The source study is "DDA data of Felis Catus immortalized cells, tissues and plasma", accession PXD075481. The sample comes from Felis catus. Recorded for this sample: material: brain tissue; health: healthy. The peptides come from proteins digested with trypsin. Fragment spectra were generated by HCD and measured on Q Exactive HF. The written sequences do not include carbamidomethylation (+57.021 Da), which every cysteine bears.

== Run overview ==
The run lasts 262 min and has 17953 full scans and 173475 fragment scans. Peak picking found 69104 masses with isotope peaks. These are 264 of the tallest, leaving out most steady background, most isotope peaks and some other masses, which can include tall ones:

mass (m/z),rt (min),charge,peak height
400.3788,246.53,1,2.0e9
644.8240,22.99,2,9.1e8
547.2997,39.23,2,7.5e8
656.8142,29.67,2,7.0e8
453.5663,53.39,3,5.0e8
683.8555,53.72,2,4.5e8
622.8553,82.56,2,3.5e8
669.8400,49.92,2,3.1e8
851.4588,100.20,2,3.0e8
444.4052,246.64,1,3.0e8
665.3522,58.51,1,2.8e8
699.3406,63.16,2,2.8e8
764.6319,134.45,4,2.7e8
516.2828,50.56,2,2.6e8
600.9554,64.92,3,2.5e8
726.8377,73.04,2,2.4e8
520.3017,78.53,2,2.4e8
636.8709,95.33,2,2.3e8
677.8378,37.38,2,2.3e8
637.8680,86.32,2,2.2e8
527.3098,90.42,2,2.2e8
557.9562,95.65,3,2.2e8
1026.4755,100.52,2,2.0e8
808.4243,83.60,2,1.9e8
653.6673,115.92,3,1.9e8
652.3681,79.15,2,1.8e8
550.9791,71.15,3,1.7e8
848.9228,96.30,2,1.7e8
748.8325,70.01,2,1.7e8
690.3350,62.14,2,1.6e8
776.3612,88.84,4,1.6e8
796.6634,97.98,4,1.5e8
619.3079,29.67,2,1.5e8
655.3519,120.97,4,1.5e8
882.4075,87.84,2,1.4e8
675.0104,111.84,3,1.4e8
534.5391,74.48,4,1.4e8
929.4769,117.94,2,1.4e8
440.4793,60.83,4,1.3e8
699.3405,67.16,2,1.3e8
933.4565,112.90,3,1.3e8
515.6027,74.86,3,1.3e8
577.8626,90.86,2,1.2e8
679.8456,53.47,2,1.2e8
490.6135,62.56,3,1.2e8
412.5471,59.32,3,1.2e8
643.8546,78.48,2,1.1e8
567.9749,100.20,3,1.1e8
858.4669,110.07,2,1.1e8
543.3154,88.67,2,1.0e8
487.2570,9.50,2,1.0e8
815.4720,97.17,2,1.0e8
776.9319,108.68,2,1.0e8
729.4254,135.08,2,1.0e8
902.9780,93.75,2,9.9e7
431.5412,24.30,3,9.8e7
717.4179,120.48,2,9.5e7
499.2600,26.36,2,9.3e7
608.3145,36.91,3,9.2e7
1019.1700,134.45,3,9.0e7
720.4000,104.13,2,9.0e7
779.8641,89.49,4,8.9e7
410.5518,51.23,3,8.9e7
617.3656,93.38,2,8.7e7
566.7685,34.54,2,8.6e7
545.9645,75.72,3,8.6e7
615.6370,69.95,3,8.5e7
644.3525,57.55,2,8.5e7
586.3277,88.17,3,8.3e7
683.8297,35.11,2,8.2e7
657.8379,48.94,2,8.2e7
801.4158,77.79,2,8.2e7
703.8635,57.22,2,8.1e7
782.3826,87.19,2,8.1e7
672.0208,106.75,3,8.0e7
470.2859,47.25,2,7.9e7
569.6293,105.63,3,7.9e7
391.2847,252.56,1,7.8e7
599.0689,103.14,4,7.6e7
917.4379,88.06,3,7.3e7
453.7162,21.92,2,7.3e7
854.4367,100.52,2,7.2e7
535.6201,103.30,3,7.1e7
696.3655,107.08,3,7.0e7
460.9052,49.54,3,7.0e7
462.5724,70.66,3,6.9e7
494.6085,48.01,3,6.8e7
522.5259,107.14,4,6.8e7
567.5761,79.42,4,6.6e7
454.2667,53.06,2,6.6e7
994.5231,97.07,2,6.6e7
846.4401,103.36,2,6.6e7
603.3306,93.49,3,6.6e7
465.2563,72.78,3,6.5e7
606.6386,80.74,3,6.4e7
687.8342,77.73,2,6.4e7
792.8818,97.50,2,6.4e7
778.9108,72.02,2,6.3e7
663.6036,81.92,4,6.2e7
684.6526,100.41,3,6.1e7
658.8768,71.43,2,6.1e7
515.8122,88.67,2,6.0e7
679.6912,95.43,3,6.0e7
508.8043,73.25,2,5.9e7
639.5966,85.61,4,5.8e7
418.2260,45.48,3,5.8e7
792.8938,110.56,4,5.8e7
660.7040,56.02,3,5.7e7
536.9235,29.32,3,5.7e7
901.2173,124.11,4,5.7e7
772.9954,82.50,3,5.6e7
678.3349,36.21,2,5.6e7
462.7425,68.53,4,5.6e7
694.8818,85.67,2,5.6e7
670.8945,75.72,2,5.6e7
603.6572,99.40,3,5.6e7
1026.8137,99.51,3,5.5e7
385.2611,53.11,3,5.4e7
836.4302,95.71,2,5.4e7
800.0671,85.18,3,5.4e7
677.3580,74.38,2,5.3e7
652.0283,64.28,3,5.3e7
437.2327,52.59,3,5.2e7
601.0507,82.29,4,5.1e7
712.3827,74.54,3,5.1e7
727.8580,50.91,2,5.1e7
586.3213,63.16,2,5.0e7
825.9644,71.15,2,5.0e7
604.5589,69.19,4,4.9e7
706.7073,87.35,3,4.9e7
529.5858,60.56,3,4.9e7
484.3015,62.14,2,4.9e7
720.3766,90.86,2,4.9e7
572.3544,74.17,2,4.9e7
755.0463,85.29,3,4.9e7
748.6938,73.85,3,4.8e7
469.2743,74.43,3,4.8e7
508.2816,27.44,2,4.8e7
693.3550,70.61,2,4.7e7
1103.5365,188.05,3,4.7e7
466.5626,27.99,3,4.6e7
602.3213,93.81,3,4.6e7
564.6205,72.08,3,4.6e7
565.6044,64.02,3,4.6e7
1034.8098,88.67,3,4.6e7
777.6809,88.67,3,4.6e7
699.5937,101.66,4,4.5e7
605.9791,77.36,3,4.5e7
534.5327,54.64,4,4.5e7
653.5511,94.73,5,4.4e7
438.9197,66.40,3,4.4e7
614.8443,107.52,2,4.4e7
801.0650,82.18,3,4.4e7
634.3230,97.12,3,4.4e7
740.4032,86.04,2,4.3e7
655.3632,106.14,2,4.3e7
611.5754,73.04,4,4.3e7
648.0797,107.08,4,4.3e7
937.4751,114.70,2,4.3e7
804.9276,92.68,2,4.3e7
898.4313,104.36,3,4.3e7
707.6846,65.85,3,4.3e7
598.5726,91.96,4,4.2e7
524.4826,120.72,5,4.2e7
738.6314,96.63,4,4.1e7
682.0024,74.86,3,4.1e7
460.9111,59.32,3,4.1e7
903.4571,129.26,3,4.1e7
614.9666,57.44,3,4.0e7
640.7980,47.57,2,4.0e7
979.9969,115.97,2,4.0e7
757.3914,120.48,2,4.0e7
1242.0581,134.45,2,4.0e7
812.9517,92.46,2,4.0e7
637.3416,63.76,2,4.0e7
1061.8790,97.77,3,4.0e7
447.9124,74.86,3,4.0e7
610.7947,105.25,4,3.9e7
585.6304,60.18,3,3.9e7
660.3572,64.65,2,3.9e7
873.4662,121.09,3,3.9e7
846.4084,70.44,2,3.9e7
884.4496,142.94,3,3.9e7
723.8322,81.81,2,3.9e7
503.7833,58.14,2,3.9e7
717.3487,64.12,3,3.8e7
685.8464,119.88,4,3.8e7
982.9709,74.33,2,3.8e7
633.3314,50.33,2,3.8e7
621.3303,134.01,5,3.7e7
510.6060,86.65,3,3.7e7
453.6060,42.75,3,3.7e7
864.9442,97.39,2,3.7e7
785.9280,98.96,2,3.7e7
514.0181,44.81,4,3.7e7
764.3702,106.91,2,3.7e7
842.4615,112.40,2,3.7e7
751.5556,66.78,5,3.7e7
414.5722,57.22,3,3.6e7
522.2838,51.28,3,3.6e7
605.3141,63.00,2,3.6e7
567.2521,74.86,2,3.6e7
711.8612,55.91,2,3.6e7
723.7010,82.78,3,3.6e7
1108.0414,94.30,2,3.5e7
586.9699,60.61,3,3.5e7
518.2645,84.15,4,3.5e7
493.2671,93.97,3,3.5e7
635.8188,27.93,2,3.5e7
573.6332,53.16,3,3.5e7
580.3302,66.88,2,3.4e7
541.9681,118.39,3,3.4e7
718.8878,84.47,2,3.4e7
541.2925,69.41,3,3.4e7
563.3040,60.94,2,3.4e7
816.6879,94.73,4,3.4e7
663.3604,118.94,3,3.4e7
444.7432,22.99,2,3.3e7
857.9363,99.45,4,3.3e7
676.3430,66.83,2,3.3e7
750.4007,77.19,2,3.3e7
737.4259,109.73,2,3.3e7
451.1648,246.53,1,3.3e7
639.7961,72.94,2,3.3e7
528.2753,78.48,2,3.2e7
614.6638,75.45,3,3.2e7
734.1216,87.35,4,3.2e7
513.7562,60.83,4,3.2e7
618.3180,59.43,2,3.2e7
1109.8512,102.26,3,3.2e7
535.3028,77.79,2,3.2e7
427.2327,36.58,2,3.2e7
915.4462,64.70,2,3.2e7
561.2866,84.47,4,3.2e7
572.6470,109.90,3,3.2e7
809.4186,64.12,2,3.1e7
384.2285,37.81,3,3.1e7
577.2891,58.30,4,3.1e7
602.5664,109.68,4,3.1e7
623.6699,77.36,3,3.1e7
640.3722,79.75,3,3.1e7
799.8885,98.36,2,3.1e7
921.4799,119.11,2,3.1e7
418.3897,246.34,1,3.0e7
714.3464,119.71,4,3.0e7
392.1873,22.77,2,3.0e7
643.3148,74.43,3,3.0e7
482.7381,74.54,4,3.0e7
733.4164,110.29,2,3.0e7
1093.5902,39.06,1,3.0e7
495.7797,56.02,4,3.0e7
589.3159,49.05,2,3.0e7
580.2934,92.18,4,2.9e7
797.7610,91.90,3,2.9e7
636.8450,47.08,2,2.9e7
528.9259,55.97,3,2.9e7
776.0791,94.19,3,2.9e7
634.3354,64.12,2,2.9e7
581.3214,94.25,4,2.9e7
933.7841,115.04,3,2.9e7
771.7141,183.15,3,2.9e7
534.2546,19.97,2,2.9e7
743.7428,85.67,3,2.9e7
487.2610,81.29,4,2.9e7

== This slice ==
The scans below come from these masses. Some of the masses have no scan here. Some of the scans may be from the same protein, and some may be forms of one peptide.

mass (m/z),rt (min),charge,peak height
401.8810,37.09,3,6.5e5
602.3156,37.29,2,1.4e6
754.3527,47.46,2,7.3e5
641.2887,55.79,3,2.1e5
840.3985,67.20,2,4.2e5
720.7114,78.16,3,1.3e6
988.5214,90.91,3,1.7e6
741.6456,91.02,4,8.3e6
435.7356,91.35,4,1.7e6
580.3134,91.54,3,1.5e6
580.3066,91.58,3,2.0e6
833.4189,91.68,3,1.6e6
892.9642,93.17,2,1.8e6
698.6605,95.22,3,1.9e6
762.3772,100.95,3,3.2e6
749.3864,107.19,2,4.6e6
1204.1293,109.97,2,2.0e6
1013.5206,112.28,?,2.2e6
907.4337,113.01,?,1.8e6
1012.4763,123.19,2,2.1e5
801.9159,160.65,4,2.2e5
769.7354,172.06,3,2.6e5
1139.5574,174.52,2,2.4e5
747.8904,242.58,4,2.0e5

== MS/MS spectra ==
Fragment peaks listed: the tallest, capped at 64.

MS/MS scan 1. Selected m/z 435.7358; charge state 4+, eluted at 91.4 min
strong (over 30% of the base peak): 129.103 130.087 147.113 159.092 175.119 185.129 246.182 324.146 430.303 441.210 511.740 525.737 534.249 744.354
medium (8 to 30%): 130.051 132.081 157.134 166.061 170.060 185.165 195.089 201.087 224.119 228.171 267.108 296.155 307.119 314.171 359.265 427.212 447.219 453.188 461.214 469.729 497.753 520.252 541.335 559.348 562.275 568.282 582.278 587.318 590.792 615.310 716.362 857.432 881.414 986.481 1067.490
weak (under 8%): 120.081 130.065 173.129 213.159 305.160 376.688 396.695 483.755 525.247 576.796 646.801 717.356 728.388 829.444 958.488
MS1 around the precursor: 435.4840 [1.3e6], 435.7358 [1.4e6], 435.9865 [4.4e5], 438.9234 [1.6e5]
Top candidate: WHESIREELEALVK selected as M+1
Estimated probability: 0.99
Not ruled out: none found
Assigned peaks: y1 at 147.113, b2 at 324.146, y2 at 246.182, b8-NH3^2+ at 525.737, y1-NH3 at 130.087, b8^2+ at 534.249, y1-H2O at 129.103, y4 at 430.303, imm W at 159.092, AL internal at 185.129, AL-CO internal at 157.134, y3 at 359.265, LV-CO internal at 185.165, y5-H2O at 541.335, b7-NH3^2+ at 461.214, a2 at 296.155, b9^2+ at 590.792, b9-NH3^2+ at 582.278, y2-H2O at 228.171, EA internal at 201.087, b3 at 453.188, HE internal at 267.108, LEA internal at 314.171, y5 at 559.348, b8 at 1067.490, b7^2+ at 469.729, b6-NH3^2+ at 396.695, b8-H2O^2+ at 525.247, b10-NH3^2+ at 646.801, LV internal at 213.159

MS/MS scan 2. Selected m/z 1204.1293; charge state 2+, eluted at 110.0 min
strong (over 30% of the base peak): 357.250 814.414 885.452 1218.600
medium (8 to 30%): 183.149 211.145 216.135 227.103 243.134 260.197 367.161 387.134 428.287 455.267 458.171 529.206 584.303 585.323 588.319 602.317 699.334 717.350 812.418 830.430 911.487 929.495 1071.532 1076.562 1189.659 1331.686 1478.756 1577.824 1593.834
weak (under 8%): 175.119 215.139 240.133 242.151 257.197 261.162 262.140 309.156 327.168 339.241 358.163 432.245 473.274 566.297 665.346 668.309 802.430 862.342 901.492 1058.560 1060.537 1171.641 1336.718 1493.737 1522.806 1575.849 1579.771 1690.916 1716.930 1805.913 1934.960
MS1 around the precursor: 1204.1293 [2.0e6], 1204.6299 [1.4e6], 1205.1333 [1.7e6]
Top candidate: ESKKEDLVFIFWAPECAPLK
Estimated probability: 0.99
Not ruled out: none found
Assigned peaks: y7 at 814.414, y3 at 357.250, y10 at 1218.600, y8 at 885.452, y12 at 1478.756, APEC internal at 458.171, y5 at 588.319, y9 at 1071.532, y4 at 428.287, PEC internal at 387.134, y11 at 1331.686, b6 at 717.350, b8 at 929.495, PL-CO internal at 183.149, y13 at 1577.824, b4-H2O at 455.267, b8-H2O at 911.487, b7-H2O at 812.418, b5-H2O at 584.303, b7 at 830.430, b9 at 1076.562, PL internal at 211.145, b6-H2O at 699.334, b10 at 1189.659, b5 at 602.317, y2 at 260.197, b13 at 1593.834, SK internal at 216.135, PE internal at 227.103, b4 at 473.274, b3-H2O at 327.168, KK internal at 257.197, b9-H2O at 1058.560, b11 at 1336.718, FI internal at 261.162, b10-H2O at 1171.641, EDL internal at 358.163, y3-H2O at 339.241, PECAPL internal at 668.309, b12 at 1522.806, a7 at 802.430, y16 at 1934.960

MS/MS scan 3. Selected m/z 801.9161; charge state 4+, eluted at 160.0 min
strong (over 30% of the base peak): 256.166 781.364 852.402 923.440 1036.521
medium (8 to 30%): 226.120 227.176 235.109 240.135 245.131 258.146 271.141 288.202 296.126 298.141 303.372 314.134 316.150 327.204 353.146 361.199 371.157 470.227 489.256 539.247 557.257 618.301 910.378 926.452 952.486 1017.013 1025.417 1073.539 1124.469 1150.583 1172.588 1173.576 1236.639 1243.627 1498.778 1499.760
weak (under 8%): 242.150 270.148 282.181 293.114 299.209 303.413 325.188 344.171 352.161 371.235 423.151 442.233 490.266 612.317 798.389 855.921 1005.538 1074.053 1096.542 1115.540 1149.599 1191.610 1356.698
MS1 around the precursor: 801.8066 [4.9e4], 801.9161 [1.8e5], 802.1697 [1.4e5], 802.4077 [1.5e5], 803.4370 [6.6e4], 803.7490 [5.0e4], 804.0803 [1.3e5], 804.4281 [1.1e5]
Top candidate: AALAGGTTMILDHVFPDTGVSLLAAYEQWR selected as M+1
Estimated probability: 0.90
Not ruled out: none found
Assigned peaks: y7 at 923.440, y6 at 852.402, b3 at 256.166, y5 at 781.364, y8 at 1036.521, y4 at 618.301, y3 at 489.256, TGV-H2O internal at 240.135, b15 at 1498.778, y2 at 361.199, y10 at 1236.639, b4 at 327.204, PDT internal at 314.134, PDTGVS internal at 557.257, PDTG internal at 371.157, PDT-H2O internal at 296.126, y3^2+ at 245.131, PDTGV internal at 470.227, y20-NH3^2+ at 1150.583, IL internal at 227.176, AY internal at 235.109, TGV internal at 258.146, a4 at 299.209, y2-NH3 at 344.171, y9 at 1149.599, LAG internal at 242.150, b17^2+ at 855.921, YE internal at 293.114, DHV internal at 352.161

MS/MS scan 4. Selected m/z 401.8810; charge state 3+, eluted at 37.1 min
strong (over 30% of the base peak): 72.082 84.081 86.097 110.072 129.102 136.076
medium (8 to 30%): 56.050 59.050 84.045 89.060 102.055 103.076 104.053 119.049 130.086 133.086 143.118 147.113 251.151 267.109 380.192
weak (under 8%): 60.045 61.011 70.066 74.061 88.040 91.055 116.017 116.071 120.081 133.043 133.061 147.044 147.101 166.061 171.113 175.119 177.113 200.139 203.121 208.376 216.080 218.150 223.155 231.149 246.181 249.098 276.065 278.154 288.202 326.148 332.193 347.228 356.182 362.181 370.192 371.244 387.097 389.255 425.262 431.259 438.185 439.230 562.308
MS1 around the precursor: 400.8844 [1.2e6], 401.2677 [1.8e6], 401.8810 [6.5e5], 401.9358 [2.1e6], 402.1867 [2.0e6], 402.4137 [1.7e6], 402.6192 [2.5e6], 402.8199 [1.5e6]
Top candidate: EHLYVMVNAK
Estimated probability: 0.99
Not ruled out: none found
Assigned peaks: imm V at 72.082, imm L/I at 86.097, imm Y at 136.076, imm K-NH3 at 84.081, imm H at 110.072, y1-H2O at 129.102, imm M at 104.053, y1 at 147.113, imm E-H2O at 84.045, y1-NH3 at 130.086, a1 at 102.055, HL internal at 251.151, b3 at 380.192, b2 at 267.109, HL-CO internal at 223.155, b2-H2O at 249.098, y2 at 218.150, y1^2+ at 74.061, b3-H2O at 362.181, y3 at 332.193, y4 at 431.259, y5 at 562.308, y2-H2O at 200.139

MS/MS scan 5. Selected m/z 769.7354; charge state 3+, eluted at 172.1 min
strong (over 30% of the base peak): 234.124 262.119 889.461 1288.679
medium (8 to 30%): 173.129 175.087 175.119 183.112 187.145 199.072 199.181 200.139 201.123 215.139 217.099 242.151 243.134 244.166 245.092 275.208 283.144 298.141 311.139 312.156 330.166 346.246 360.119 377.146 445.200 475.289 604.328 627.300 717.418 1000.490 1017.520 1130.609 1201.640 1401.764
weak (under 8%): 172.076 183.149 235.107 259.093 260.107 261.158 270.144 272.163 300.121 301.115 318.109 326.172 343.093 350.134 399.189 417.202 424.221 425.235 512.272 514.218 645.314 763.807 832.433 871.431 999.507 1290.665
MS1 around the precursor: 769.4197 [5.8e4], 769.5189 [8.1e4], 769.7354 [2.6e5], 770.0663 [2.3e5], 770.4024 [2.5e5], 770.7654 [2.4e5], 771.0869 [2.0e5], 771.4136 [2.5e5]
Top candidate: NFDSLESLISAIQGDIEEAKK
Estimated probability: 0.99
Not ruled out: none found
Assigned peaks: a2 at 234.124, y12 at 1288.679, y8 at 889.461, b2 at 262.119, SL internal at 201.123, y9 at 1017.520, y10 at 1130.609, SL-CO internal at 173.129, y9-NH3 at 1000.490, b2-NH3 at 245.092, y13 at 1401.764, SLE internal at 330.166, SLE-H2O internal at 312.156, y6 at 717.418, LE internal at 243.134, y11 at 1201.640, y4 at 475.289, y5 at 604.328, LE-CO internal at 215.139, IQ internal at 242.151, b3 at 377.146, SL-H2O internal at 183.112, y2 at 275.208, y3 at 346.246, AK internal at 200.139, b3-NH3 at 360.119, y9-H2O at 999.507, SLES internal at 417.202, EE internal at 259.093, y7 at 832.433, FDS internal at 350.134, b12 at 1290.665, ISA internal at 272.163, QGD internal at 301.115

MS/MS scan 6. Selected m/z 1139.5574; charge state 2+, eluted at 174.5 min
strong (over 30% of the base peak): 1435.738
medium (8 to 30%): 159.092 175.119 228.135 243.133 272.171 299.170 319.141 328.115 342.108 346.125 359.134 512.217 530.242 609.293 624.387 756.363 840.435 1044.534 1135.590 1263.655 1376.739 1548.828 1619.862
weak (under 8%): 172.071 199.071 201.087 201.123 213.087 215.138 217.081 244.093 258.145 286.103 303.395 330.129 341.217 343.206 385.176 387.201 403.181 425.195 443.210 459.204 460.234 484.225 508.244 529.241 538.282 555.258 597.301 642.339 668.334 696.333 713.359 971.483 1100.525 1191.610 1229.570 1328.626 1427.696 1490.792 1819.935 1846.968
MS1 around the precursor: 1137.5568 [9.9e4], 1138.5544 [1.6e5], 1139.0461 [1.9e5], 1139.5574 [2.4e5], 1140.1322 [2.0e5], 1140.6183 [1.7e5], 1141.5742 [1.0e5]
Top candidate: DTELAEELLQWFLQEEKR selected as M+1
Estimated probability: 0.20
Not ruled out: DTELAEELLQ[Deamidated]WFLQEEKR, probability 0.15
A deamidated peptide is hard to tell from a heavier isotope of the unmodified one.
Assigned peaks under the best match: y1 at 175.119, imm W at 159.092, y8 at 1135.590, b3-H2O at 328.115, b3 at 346.125, y10 at 1376.739, y9 at 1263.655, b5 at 530.242, b2-H2O at 199.071, b2 at 217.081, b11 at 1328.626, b4 at 459.204

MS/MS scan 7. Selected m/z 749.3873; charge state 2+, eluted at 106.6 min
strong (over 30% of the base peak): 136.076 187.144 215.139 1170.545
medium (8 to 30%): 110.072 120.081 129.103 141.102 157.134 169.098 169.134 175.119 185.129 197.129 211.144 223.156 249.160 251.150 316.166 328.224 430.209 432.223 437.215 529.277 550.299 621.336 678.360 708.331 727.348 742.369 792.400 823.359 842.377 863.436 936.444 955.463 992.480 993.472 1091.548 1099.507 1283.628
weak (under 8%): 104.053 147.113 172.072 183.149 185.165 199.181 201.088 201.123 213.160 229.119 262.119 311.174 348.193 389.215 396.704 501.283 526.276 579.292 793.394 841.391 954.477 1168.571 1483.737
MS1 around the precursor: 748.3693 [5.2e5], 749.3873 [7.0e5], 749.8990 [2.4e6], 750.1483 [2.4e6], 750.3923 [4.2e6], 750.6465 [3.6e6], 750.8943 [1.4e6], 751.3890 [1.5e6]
Top candidate: TIIAYIDEQFER
Estimated probability: 0.99
Not ruled out: none found
Assigned peaks: a2 at 187.144, b2 at 215.139, imm Y at 136.076, y9 at 1170.545, y8 at 1099.507, y5 at 708.331, imm F at 120.081, y1 at 175.119, y6 at 823.359, y7 at 936.444, y10 at 1283.628, b3 at 328.224, b2-H2O at 197.129, IA internal at 185.129, IA-CO internal at 157.134, y4 at 579.292, ID internal at 229.119, ID-CO internal at 201.123, IAY internal at 348.193

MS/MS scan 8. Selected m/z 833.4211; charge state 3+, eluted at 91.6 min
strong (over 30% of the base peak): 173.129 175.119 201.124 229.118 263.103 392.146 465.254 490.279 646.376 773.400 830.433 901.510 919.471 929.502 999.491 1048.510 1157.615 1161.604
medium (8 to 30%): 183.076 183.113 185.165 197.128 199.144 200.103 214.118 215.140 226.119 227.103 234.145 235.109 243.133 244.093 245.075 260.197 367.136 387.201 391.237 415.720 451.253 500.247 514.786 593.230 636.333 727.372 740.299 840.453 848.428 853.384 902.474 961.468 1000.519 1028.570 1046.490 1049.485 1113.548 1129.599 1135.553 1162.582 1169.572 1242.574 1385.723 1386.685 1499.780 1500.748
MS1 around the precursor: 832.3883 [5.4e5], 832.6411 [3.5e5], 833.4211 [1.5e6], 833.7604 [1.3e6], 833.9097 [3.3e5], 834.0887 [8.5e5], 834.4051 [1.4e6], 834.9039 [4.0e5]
Top candidate: GRLYPWGVVEVENPEHNDFLK
Estimated probability: 0.99
Not ruled out: none found
Assigned peaks: b8 at 929.502, b7 at 830.433, y8 at 999.491, b10 at 1157.615, b6 at 773.400, b8^2+ at 465.254, a8 at 901.510, b4 at 490.279, b9 at 1028.570, b7^2+ at 415.720, y8^2+ at 500.247, y9 at 1113.548, b13 at 1499.780, b12 at 1385.723, b9^2+ at 514.786, PEHND internal at 593.230, y5 at 636.333, y10 at 1242.574, b18^2+ at 1046.490, HND internal at 367.136, b6^2+ at 387.201, PEHNDF internal at 740.299, y2 at 260.197
Probably co-isolated: FDEILEASDGIMVAR, 2+, precursor 833.41. Ions: y1 at 175.119, b2 at 263.103, b3 at 392.146, y6 at 646.376, y8 at 848.428, y9 at 919.471, y10 at 1048.510

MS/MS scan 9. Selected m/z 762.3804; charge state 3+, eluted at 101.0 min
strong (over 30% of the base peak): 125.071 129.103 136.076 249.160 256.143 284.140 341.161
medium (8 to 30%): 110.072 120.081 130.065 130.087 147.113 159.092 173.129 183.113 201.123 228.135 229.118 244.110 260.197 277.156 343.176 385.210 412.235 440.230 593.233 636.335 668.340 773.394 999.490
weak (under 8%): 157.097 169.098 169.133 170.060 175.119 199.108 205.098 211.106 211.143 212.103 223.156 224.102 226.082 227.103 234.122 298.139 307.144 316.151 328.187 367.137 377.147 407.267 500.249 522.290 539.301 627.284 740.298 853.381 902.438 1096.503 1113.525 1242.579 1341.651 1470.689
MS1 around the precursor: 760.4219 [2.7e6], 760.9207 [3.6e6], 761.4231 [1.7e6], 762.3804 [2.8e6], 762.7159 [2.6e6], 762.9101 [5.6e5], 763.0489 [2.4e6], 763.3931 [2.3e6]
Relative to scan 8, the neutral mass is about 213.12 Da lighter. Shared peaks include that scan's y2, y5, y8, y8^2+, y9 and y10. Shifted by that mass: that scan's b4 to 277.156 (b2 here).
Top candidate: LYPWGVVEVENPEHNDFLK
Estimated probability: 0.99
Not ruled out: none found
Assigned peaks: imm Y at 136.076, a2 at 249.160, PW-CO internal at 256.143, PWG internal at 341.161, PW internal at 284.140, y1-H2O at 129.103, VE internal at 229.118, y1 at 147.113, imm F at 120.081, imm W at 159.092, y8 at 999.490, PWGV internal at 440.230, imm H at 110.072, y1-NH3 at 130.087, VE-CO internal at 201.123, WG internal at 244.110, y6 at 773.394, WGV internal at 343.176, PWGVVE internal at 668.340, GVVE internal at 385.210, y5 at 636.335, PEHND internal at 593.233, b2 at 277.156, y2 at 260.197, y9 at 1113.525, y8^2+ at 500.249, y3 at 407.267, PWGVV internal at 539.301, GV internal at 157.097, y10 at 1242.579, NP internal at 212.103, PE internal at 227.103, VVE internal at 328.187, PE-CO internal at 199.108, HND internal at 367.137, y11 at 1341.651, PEHNDF internal at 740.298, y12 at 1470.689, NDF internal at 377.147, y4 at 522.290, y9-NH3 at 1096.503, VE-H2O internal at 211.106, y7 at 902.438

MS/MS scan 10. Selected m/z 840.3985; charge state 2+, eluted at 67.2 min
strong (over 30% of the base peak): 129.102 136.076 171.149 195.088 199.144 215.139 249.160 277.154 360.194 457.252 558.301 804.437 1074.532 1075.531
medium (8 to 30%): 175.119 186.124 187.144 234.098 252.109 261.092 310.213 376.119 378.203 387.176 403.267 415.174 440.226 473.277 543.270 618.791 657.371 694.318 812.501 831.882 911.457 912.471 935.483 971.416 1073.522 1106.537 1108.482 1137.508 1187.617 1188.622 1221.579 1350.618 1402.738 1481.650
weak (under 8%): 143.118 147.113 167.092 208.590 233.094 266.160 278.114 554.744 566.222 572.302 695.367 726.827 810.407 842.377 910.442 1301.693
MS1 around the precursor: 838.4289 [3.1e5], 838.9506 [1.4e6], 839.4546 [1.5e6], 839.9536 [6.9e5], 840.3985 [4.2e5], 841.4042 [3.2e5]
Top candidate: VVMEDGNMFVTPGAGR
Estimated probability: 0.99
Not ruled out: none found
Assigned peaks: y5 at 457.252, a2 at 171.149, y8 at 804.437, y6 at 558.301, y4 at 360.194, b2 at 199.144, y11 at 1106.537, y7 at 657.371, y9 at 935.483, y12 at 1221.579, y14 at 1481.650, y1 at 175.119, y13 at 1350.618, y5-NH3 at 440.226, MED internal at 376.119, precursor-NH3^2+ at 831.882

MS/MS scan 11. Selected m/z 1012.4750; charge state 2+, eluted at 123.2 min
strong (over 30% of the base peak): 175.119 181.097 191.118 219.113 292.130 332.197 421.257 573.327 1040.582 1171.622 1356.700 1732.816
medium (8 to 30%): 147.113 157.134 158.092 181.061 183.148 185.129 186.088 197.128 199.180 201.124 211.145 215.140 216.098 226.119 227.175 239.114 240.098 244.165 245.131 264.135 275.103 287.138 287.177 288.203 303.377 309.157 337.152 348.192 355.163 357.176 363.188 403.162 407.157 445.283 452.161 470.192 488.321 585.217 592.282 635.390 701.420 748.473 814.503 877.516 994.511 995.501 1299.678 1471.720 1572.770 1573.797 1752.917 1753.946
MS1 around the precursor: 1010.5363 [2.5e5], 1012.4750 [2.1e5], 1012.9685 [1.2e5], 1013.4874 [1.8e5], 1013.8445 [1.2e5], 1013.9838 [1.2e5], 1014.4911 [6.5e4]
Top candidate: YQCTDGQMYEIFSIIR
Estimated probability: 0.99
Not ruled out: none found
Assigned peaks: y1 at 175.119, b2 at 292.130, y11 at 1356.700, y9 at 1171.622, y14 at 1732.816, y8 at 1040.582, y12 at 1471.720, y13 at 1572.770, b2-NH3 at 275.103, y6 at 748.473, y7 at 877.516, y5 at 635.390, y4 at 488.321, y1-NH3 at 158.092, y10 at 1299.678, b3 at 452.161, IFS internal at 348.192, y2 at 288.203, a2 at 264.135

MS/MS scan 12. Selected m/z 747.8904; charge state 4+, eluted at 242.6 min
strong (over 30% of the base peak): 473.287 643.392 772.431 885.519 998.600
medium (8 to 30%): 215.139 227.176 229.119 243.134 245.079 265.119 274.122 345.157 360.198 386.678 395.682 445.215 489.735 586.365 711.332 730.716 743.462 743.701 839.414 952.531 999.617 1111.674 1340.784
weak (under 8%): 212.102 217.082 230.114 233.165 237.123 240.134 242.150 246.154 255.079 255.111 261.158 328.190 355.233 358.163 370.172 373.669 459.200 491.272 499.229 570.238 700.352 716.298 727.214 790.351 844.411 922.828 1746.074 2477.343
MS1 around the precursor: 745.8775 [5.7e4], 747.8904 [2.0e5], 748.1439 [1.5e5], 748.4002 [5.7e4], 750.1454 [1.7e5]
Top candidate: MAAAFNTTVAALEDELTQLILEGLINAR
Estimated probability: 0.90
Not ruled out: none found
Assigned peaks: y6 at 643.392, y8 at 885.519, y7 at 772.431, y4 at 473.287, y9 at 998.600, y3 at 360.198, b3 at 274.122, b4 at 345.157, LE internal at 243.134, ED internal at 245.079, y5 at 586.365, y10 at 1111.674, LT internal at 215.139, LI internal at 227.176, y12 at 1340.784, b8-H2O at 790.351, QL internal at 242.150, y2 at 246.154, QLI internal at 355.233, TQ-H2O internal at 212.102, TQ internal at 230.114, ED-CO internal at 217.082

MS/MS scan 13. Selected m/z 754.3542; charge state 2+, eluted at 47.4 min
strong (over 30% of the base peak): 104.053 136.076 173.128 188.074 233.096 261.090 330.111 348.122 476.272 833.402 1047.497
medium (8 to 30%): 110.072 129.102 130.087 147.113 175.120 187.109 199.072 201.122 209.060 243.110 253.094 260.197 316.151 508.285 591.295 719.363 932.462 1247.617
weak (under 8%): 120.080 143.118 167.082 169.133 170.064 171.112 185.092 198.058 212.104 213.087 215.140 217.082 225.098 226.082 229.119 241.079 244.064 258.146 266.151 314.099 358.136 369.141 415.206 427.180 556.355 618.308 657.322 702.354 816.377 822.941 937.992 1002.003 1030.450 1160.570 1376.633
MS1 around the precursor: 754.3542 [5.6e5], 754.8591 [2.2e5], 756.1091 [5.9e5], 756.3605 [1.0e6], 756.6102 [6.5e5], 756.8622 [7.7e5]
Top candidate: MESLDVNQDSELK
Estimated probability: 0.99
Not ruled out: none found
Assigned peaks: a2 at 233.096, b2 at 261.090, imm M at 104.053, SL-CO internal at 173.128, y9 at 1047.497, b3 at 348.122, y7 at 833.402, b3-H2O at 330.111, y4 at 476.272, SLD internal at 316.151, y1-H2O at 129.102, y8 at 932.462, y11 at 1247.617, y1 at 147.113, SL internal at 201.122, y5 at 591.295, y2 at 260.197, NQ internal at 243.110, y1-NH3 at 130.087, ES-H2O internal at 199.072, y6 at 719.363, ES internal at 217.082, NQD internal at 358.136, y10 at 1160.570, y7-NH3 at 816.377, LD internal at 229.119, y12 at 1376.633

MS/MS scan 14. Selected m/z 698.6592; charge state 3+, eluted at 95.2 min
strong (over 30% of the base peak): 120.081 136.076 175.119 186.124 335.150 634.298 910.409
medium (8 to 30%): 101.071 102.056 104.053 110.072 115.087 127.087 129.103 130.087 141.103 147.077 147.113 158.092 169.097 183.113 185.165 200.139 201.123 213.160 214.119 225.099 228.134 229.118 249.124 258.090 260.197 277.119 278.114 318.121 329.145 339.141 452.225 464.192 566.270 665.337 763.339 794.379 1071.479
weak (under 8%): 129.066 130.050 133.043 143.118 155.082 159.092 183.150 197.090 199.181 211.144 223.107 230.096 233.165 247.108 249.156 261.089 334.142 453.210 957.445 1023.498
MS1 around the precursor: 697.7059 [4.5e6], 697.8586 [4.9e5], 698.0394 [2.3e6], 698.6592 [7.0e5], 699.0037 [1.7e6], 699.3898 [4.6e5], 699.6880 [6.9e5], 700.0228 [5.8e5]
Top candidate: SHNLNVEYNIFEGLECR
Estimated probability: 0.99
Not ruled out: none found
Assigned peaks: imm Y at 136.076, imm F at 120.081, y5 at 634.298, NV-CO internal at 186.124, y7 at 910.409, y1 at 175.119, y2 at 335.150, imm H at 110.072, b2 at 225.099, y6 at 763.339, NV internal at 214.119, b7 at 794.379, VE-CO internal at 201.123, b6 at 665.337, imm E at 102.056, VE internal at 229.118, b3 at 339.141, b5 at 566.270, YN internal at 278.114, NL internal at 228.134, b4 at 452.225, y1-NH3 at 158.092, y2-NH3 at 318.121, NL-CO internal at 200.139, y3 at 464.192, b9 at 1071.479, FE internal at 277.119, FE-CO internal at 249.124, FEG internal at 334.142, b8 at 957.445, imm C(cam) at 133.043, y8 at 1023.498

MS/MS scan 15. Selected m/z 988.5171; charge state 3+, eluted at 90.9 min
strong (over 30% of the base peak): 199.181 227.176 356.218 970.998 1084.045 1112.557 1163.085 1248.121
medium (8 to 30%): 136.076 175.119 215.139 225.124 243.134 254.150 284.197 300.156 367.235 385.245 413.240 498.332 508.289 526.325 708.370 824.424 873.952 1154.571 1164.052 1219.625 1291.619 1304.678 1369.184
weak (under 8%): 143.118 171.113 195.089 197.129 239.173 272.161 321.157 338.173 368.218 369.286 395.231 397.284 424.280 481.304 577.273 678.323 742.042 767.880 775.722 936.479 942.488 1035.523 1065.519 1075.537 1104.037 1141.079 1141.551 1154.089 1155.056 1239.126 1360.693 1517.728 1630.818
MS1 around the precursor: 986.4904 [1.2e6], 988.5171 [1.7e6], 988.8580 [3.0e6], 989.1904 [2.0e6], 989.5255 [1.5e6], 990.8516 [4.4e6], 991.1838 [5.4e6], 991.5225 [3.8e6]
Top candidate: LLELGITGPEGHVLSRPEEVEAEAVYR
Estimated probability: 0.99
Not ruled out: none found
Assigned peaks: y21^2+ at 1163.085, y20^2+ at 1112.557, b2 at 227.176, a2 at 199.181, y23^2+ at 1248.121, b3 at 356.218, y19^2+ at 1084.045, y17^2+ at 970.998, y1 at 175.119, y4 at 508.289, LE internal at 243.134, y24^2+ at 1304.678, y11 at 1291.619, y22^2+ at 1219.625, LELG internal at 413.240, y25^2+ at 1369.184, ELG internal at 300.156, IT internal at 215.139, LGI internal at 284.197, y6 at 708.370, y14^2+ at 824.424, y15^2+ at 873.952, LGIT internal at 385.245, b5 at 526.325, imm Y at 136.076, LE-H2O internal at 225.124, y21-NH3^2+ at 1154.571, a5 at 498.332, GIT-H2O internal at 254.150, y16^2+ at 942.488, LG-CO internal at 143.118, y8 at 936.479, y2-NH3 at 321.157, y9 at 1065.519, LG internal at 171.113, y13^2+ at 767.880, y20-NH3^2+ at 1104.037, y25-NH3^2+ at 1360.693, GIT internal at 272.161, IT-H2O internal at 197.129, y13-NH3 at 1517.728, y14-NH3 at 1630.818, y19-NH3^2+ at 1075.537, y18^2+ at 1035.523, y23-H2O^2+ at 1239.126, GH internal at 195.089

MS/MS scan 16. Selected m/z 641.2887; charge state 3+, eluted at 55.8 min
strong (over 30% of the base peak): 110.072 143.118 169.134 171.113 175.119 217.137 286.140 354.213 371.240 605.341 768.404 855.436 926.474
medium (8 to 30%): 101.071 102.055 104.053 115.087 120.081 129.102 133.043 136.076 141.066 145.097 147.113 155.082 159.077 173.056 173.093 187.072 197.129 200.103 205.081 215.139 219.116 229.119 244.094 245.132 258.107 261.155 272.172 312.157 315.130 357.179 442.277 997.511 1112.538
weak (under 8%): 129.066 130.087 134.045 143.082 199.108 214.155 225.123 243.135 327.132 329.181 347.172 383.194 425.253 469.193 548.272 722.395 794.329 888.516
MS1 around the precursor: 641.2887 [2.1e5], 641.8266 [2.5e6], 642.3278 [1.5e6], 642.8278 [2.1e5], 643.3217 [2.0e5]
Top candidate: ADSGACCDYSLHVDVPR
Estimated probability: 0.90
Not ruled out: none found
Assigned peaks: y1 at 175.119, y3-NH3 at 354.213, y3 at 371.240, imm H at 110.072, b2 at 187.072, imm Y at 136.076, a2 at 159.077, y2 at 272.172, imm C(cam) at 133.043, y6 at 722.395

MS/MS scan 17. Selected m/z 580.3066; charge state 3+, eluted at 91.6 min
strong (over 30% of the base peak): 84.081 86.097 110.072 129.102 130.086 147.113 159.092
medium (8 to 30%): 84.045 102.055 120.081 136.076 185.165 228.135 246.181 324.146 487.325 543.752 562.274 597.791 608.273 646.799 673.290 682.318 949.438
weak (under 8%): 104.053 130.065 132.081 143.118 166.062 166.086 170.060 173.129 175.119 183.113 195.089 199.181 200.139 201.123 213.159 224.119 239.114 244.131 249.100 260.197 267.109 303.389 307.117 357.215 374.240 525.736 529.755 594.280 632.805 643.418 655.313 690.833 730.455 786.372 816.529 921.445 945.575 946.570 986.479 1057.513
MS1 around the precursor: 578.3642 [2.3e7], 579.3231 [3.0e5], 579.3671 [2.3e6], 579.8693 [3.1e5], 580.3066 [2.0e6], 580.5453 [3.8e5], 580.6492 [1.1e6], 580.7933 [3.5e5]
Top candidate: WHESIREELEALVK
Estimated probability: 0.90
Not ruled out: none found
Assigned peaks: imm L/I at 86.097, imm H at 110.072, y1-H2O at 129.102, y1 at 147.113, imm K-NH3 at 84.081, imm W at 159.092, y1-NH3 at 130.086, imm E at 102.055, imm E-H2O at 84.045, b10-NH3^2+ at 646.799, b11-NH3^2+ at 682.318, b2 at 324.146, LV-CO internal at 185.165, y2 at 246.181, HE internal at 267.109, b10^2+ at 655.313, LV internal at 213.159, SI-H2O internal at 183.113, SI internal at 201.123, HE-CO internal at 239.114, b8-NH3^2+ at 525.736, b11^2+ at 690.833, HE-H2O internal at 249.100, SI-CO internal at 173.129
Probably co-isolated: TREGNDLYHEMIESGVINLK, 4+, precursor 580.30. Ions: y2 at 260.197, y3 at 374.240, y4 at 487.325, y6 at 643.418, b6 at 673.290, b7 at 786.372, b8 at 949.438

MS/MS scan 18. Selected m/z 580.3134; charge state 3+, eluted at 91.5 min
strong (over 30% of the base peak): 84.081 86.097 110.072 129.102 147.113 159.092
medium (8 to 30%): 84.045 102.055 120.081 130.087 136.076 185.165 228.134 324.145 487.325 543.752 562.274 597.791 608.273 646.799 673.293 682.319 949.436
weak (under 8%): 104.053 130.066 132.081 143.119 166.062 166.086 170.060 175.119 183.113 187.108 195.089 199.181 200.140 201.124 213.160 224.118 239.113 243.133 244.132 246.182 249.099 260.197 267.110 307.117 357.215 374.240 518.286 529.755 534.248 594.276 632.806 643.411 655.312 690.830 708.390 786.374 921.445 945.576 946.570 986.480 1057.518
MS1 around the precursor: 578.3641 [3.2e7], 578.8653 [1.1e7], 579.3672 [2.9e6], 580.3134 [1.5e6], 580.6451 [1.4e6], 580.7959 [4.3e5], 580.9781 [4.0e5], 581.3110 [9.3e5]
The same precursor as scan 17 and at about the same time. The peaks in common include scan 17's b2, b10^2+, b11^2+, y1 and y2.
Top candidate: WHESIREELEALVK
Estimated probability: 0.90
Not ruled out: none found
Assigned peaks: imm L/I at 86.097, imm H at 110.072, y1-H2O at 129.102, y1 at 147.113, imm W at 159.092, imm K-NH3 at 84.081, y1-NH3 at 130.087, imm E at 102.055, imm E-H2O at 84.045, b10-NH3^2+ at 646.799, LV-CO internal at 185.165, b2 at 324.145, b11-NH3^2+ at 682.319, y2 at 246.182, HE internal at 267.110, LV internal at 213.160, b10^2+ at 655.312, SI internal at 201.124, SI-H2O internal at 183.113, y13^3+ at 518.286, EL internal at 243.133, y12^2+ at 708.390, HE-H2O internal at 249.099, HE-CO internal at 239.113, b11^2+ at 690.830, b8^2+ at 534.248
Probably co-isolated: TREGNDLYHEMIESGVINLK, 4+, precursor 580.30. Ions: y2 at 260.197, y3 at 374.240, y4 at 487.325, y6 at 643.411, b6 at 673.293, b7 at 786.374, b8 at 949.436

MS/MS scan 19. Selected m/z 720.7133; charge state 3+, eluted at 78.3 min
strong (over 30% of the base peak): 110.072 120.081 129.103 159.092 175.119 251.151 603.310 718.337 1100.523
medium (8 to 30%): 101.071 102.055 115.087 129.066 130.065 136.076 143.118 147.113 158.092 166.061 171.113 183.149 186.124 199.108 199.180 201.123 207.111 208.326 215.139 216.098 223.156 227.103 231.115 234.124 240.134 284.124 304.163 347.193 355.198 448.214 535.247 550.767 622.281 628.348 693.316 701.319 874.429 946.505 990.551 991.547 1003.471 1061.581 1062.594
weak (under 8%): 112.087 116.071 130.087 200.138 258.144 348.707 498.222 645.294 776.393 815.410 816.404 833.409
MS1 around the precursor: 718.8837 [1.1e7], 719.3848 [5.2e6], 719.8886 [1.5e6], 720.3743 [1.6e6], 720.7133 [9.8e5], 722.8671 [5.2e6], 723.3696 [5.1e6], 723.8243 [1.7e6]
Top candidate: AVGKDNFTLIPEGTNGIEER
Estimated probability: 0.90
Not ruled out: none found
Assigned peaks: imm F at 120.081, y5 at 603.310, y1 at 175.119, a2 at 143.118, y2 at 304.163, PEG internal at 284.124, b2 at 171.113, y1-NH3 at 158.092, b9 at 946.505, imm E at 102.055, b8 at 833.409, b8-NH3 at 816.404, imm R-NH3 at 112.087, a3 at 200.138, b8-H2O at 815.410

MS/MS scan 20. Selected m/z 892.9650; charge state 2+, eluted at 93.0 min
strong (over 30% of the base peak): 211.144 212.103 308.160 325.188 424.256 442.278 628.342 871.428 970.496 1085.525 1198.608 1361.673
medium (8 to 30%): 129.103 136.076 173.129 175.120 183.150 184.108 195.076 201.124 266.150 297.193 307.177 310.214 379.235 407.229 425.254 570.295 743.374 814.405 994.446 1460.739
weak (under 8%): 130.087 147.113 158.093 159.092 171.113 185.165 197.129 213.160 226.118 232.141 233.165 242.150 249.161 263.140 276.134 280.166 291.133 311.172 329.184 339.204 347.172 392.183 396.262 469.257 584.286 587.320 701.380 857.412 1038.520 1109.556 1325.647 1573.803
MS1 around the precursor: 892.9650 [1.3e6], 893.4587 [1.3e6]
Top candidate: NPLVYLDVGADGEPLGR
Estimated probability: 0.99
Not ruled out: none found
Assigned peaks: b3 at 325.188, y6 at 628.342, y13 at 1361.673, b2 at 212.103, y4 at 442.278, b3-NH3 at 308.160, y10 at 970.496, y9 at 871.428, b4 at 424.256, y11 at 1085.525, y12 at 1198.608, PL internal at 211.144, y14 at 1460.739, PL-CO internal at 183.150, b3-H2O at 307.177, b4-NH3 at 407.229, y1 at 175.120, imm Y at 136.076, y4-NH3 at 425.254, PLV internal at 310.214, b2-NH3 at 195.076, a3 at 297.193, b5-NH3 at 570.295, y7 at 743.374, y8 at 814.405, a2 at 184.108, b5 at 587.320, LV-CO internal at 185.165, y2 at 232.141, LV internal at 213.160, a4 at 396.262, VY internal at 263.140, YLD internal at 392.183, LG internal at 171.113, b13-H2O at 1325.647, y1-NH3 at 158.093

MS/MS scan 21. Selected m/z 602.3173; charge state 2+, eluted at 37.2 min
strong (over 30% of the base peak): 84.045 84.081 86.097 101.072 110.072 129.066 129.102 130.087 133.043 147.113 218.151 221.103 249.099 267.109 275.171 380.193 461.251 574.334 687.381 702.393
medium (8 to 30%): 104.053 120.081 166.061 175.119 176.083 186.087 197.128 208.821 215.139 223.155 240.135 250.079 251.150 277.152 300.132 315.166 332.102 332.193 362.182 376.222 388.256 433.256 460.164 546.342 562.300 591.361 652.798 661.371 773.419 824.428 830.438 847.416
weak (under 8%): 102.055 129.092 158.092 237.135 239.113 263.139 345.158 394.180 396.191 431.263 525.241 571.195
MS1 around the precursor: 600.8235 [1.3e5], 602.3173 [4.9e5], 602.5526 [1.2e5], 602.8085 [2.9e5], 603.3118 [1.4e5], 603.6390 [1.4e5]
The same neutral mass as scan 4, in a different charge state and at about the same time. Recurring here: scan 4's b2, b3, y1, y2, y3, y4 and y5.
Top candidate: EHLYVMVNAK
Estimated probability: 0.99
Not ruled out: none found
Assigned peaks: b2-H2O at 249.099, imm H at 110.072, y1-H2O at 129.102, imm E-H2O at 84.045, b2 at 267.109, imm K-NH3 at 84.081, y1 at 147.113, imm L/I at 86.097, y2 at 218.151, b3 at 380.193, y1-NH3 at 130.087, b3-H2O at 362.182, y7 at 824.428, y3 at 332.193, LYV internal at 376.222, y5 at 562.300, imm M at 104.053, y6 at 661.371, y3-NH3 at 315.166, a2 at 239.113, y4 at 431.263, b4-H2O at 525.241, YVM internal at 394.180, MVN internal at 345.158, a1 at 102.055

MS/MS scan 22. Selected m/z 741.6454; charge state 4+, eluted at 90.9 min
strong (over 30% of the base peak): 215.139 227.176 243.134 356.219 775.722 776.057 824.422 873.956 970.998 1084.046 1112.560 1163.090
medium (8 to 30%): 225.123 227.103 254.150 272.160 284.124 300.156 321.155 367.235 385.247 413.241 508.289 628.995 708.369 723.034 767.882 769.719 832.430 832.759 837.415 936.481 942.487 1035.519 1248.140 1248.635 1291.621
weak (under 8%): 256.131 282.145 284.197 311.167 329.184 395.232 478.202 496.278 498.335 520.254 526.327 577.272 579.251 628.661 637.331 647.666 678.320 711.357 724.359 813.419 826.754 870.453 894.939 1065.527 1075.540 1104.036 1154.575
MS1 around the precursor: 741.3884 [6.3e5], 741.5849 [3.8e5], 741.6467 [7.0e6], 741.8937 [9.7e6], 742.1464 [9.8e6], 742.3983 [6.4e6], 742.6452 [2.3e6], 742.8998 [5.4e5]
Same neutral mass as scan 15, at another charge and at about the same time. The peaks in common include scan 15's y15^2+, y16^2+, y17^2+, y18^2+, y19^2+, y20^2+, y21^2+ and y23^2+.
Top candidate: LLELGITGPEGHVLSRPEEVEAEAVYR
Estimated probability: 0.99
Not ruled out: none found
Assigned peaks: b2 at 227.176, y21^3+ isotope at 776.057, y21^2+ at 1163.090, y20^2+ at 1112.560, y17^2+ at 970.998, b3 at 356.219, y19^2+ at 1084.046, IT internal at 215.139, y14^2+ at 824.422, y21^3+ at 775.722, y15^2+ at 873.956, LE internal at 243.134, y19^3+ at 723.034, y16^2+ at 942.487, LE-H2O internal at 225.123, ELG internal at 300.156, y23^3+ isotope at 832.759, y4 at 508.289, y11 at 1291.621, y13^2+ at 767.882, y23^2+ isotope at 1248.635, GIT-H2O internal at 254.150, y18^2+ at 1035.519, y6 at 708.369, GIT internal at 272.160, LGIT internal at 385.247, LELG internal at 413.241, y23^3+ at 832.430, GPE internal at 284.124, y23^2+ at 1248.140, y2-NH3 at 321.155, y16^3+ isotope at 628.995, y7 at 837.415, y8 at 936.481, PE internal at 227.103, LGI internal at 284.197, y9 at 1065.527, y21-NH3^2+ at 1154.575, y12^2+ at 724.359, ELG-H2O internal at 282.145, y17^3+ at 647.666, y16^3+ at 628.661, b5 at 526.327, y22^3+ at 813.419, y20-NH3^2+ at 1104.036, TGP internal at 256.131, GITG internal at 329.184, PEGHV internal at 520.254, y5 at 637.331, y19-NH3^2+ at 1075.540

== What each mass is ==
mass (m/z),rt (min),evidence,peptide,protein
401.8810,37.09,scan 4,EHLYVMVNAK,CLNS1A
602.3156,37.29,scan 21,EHLYVMVNAK,CLNS1A
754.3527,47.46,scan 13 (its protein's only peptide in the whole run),MESLDVNQDSELK,FKBP1B (rests on one peptide)
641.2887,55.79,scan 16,ADSGACCDYSLHVDVPR,DPYSL4
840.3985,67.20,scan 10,VVMEDGNMFVTPGAGR,DPYSL4
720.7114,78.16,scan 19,AVGKDNFTLIPEGTNGIEER,DPYSL4
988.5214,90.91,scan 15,LLELGITGPEGHVLSRPEEVEAEAVYR,DPYSL4
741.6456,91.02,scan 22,LLELGITGPEGHVLSRPEEVEAEAVYR,DPYSL4
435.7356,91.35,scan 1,WHESIREELEALVK selected as M+1,DPYSL4
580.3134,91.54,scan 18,WHESIREELEALVK,DPYSL4
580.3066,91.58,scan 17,WHESIREELEALVK,DPYSL4
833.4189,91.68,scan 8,GRLYPWGVVEVENPEHNDFLK,SEPTIN2
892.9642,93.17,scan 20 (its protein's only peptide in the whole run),NPLVYLDVGADGEPLGR,PPIF (rests on one peptide)
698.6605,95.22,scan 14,SHNLNVEYNIFEGLECR,DPYSL4
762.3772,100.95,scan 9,LYPWGVVEVENPEHNDFLK,SEPTIN2
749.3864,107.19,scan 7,TIIAYIDEQFER,SEPTIN2
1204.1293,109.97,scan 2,ESKKEDLVFIFWAPECAPLK,MANF
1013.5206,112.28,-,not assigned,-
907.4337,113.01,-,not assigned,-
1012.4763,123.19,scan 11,YQCTDGQMYEIFSIIR,DPYSL4
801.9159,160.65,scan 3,AALAGGTTMILDHVFPDTGVSLLAAYEQWR selected as M+1,DPYSL4
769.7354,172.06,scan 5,NFDSLESLISAIQGDIEEAKK,RFK
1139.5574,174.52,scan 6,DTELAEELLQWFLQEEKR selected as M+1 (only a guess),"CLTC, if the peptide is right"
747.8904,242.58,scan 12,MAAAFNTTVAALEDELTQLILEGLINAR,GPS1

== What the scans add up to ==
- Scans 1, 3, 10, 11, 14, 15, 16, 17, 18, 19 and 22: 8 peptides of Dihydropyrimidinase like 4 (DPYSL4, A0ABI7X607). These scans cover residues 182-211, 214-244, 261-276, 299-325, 429-448, 511-527 and 539-554 of its 659 residues.
- Scans 7, 8 and 9: 3 peptides of Septin (SEPTIN2, A0ABI7XG04). These scans cover residues 160-171 and 298-318 of its 404 residues.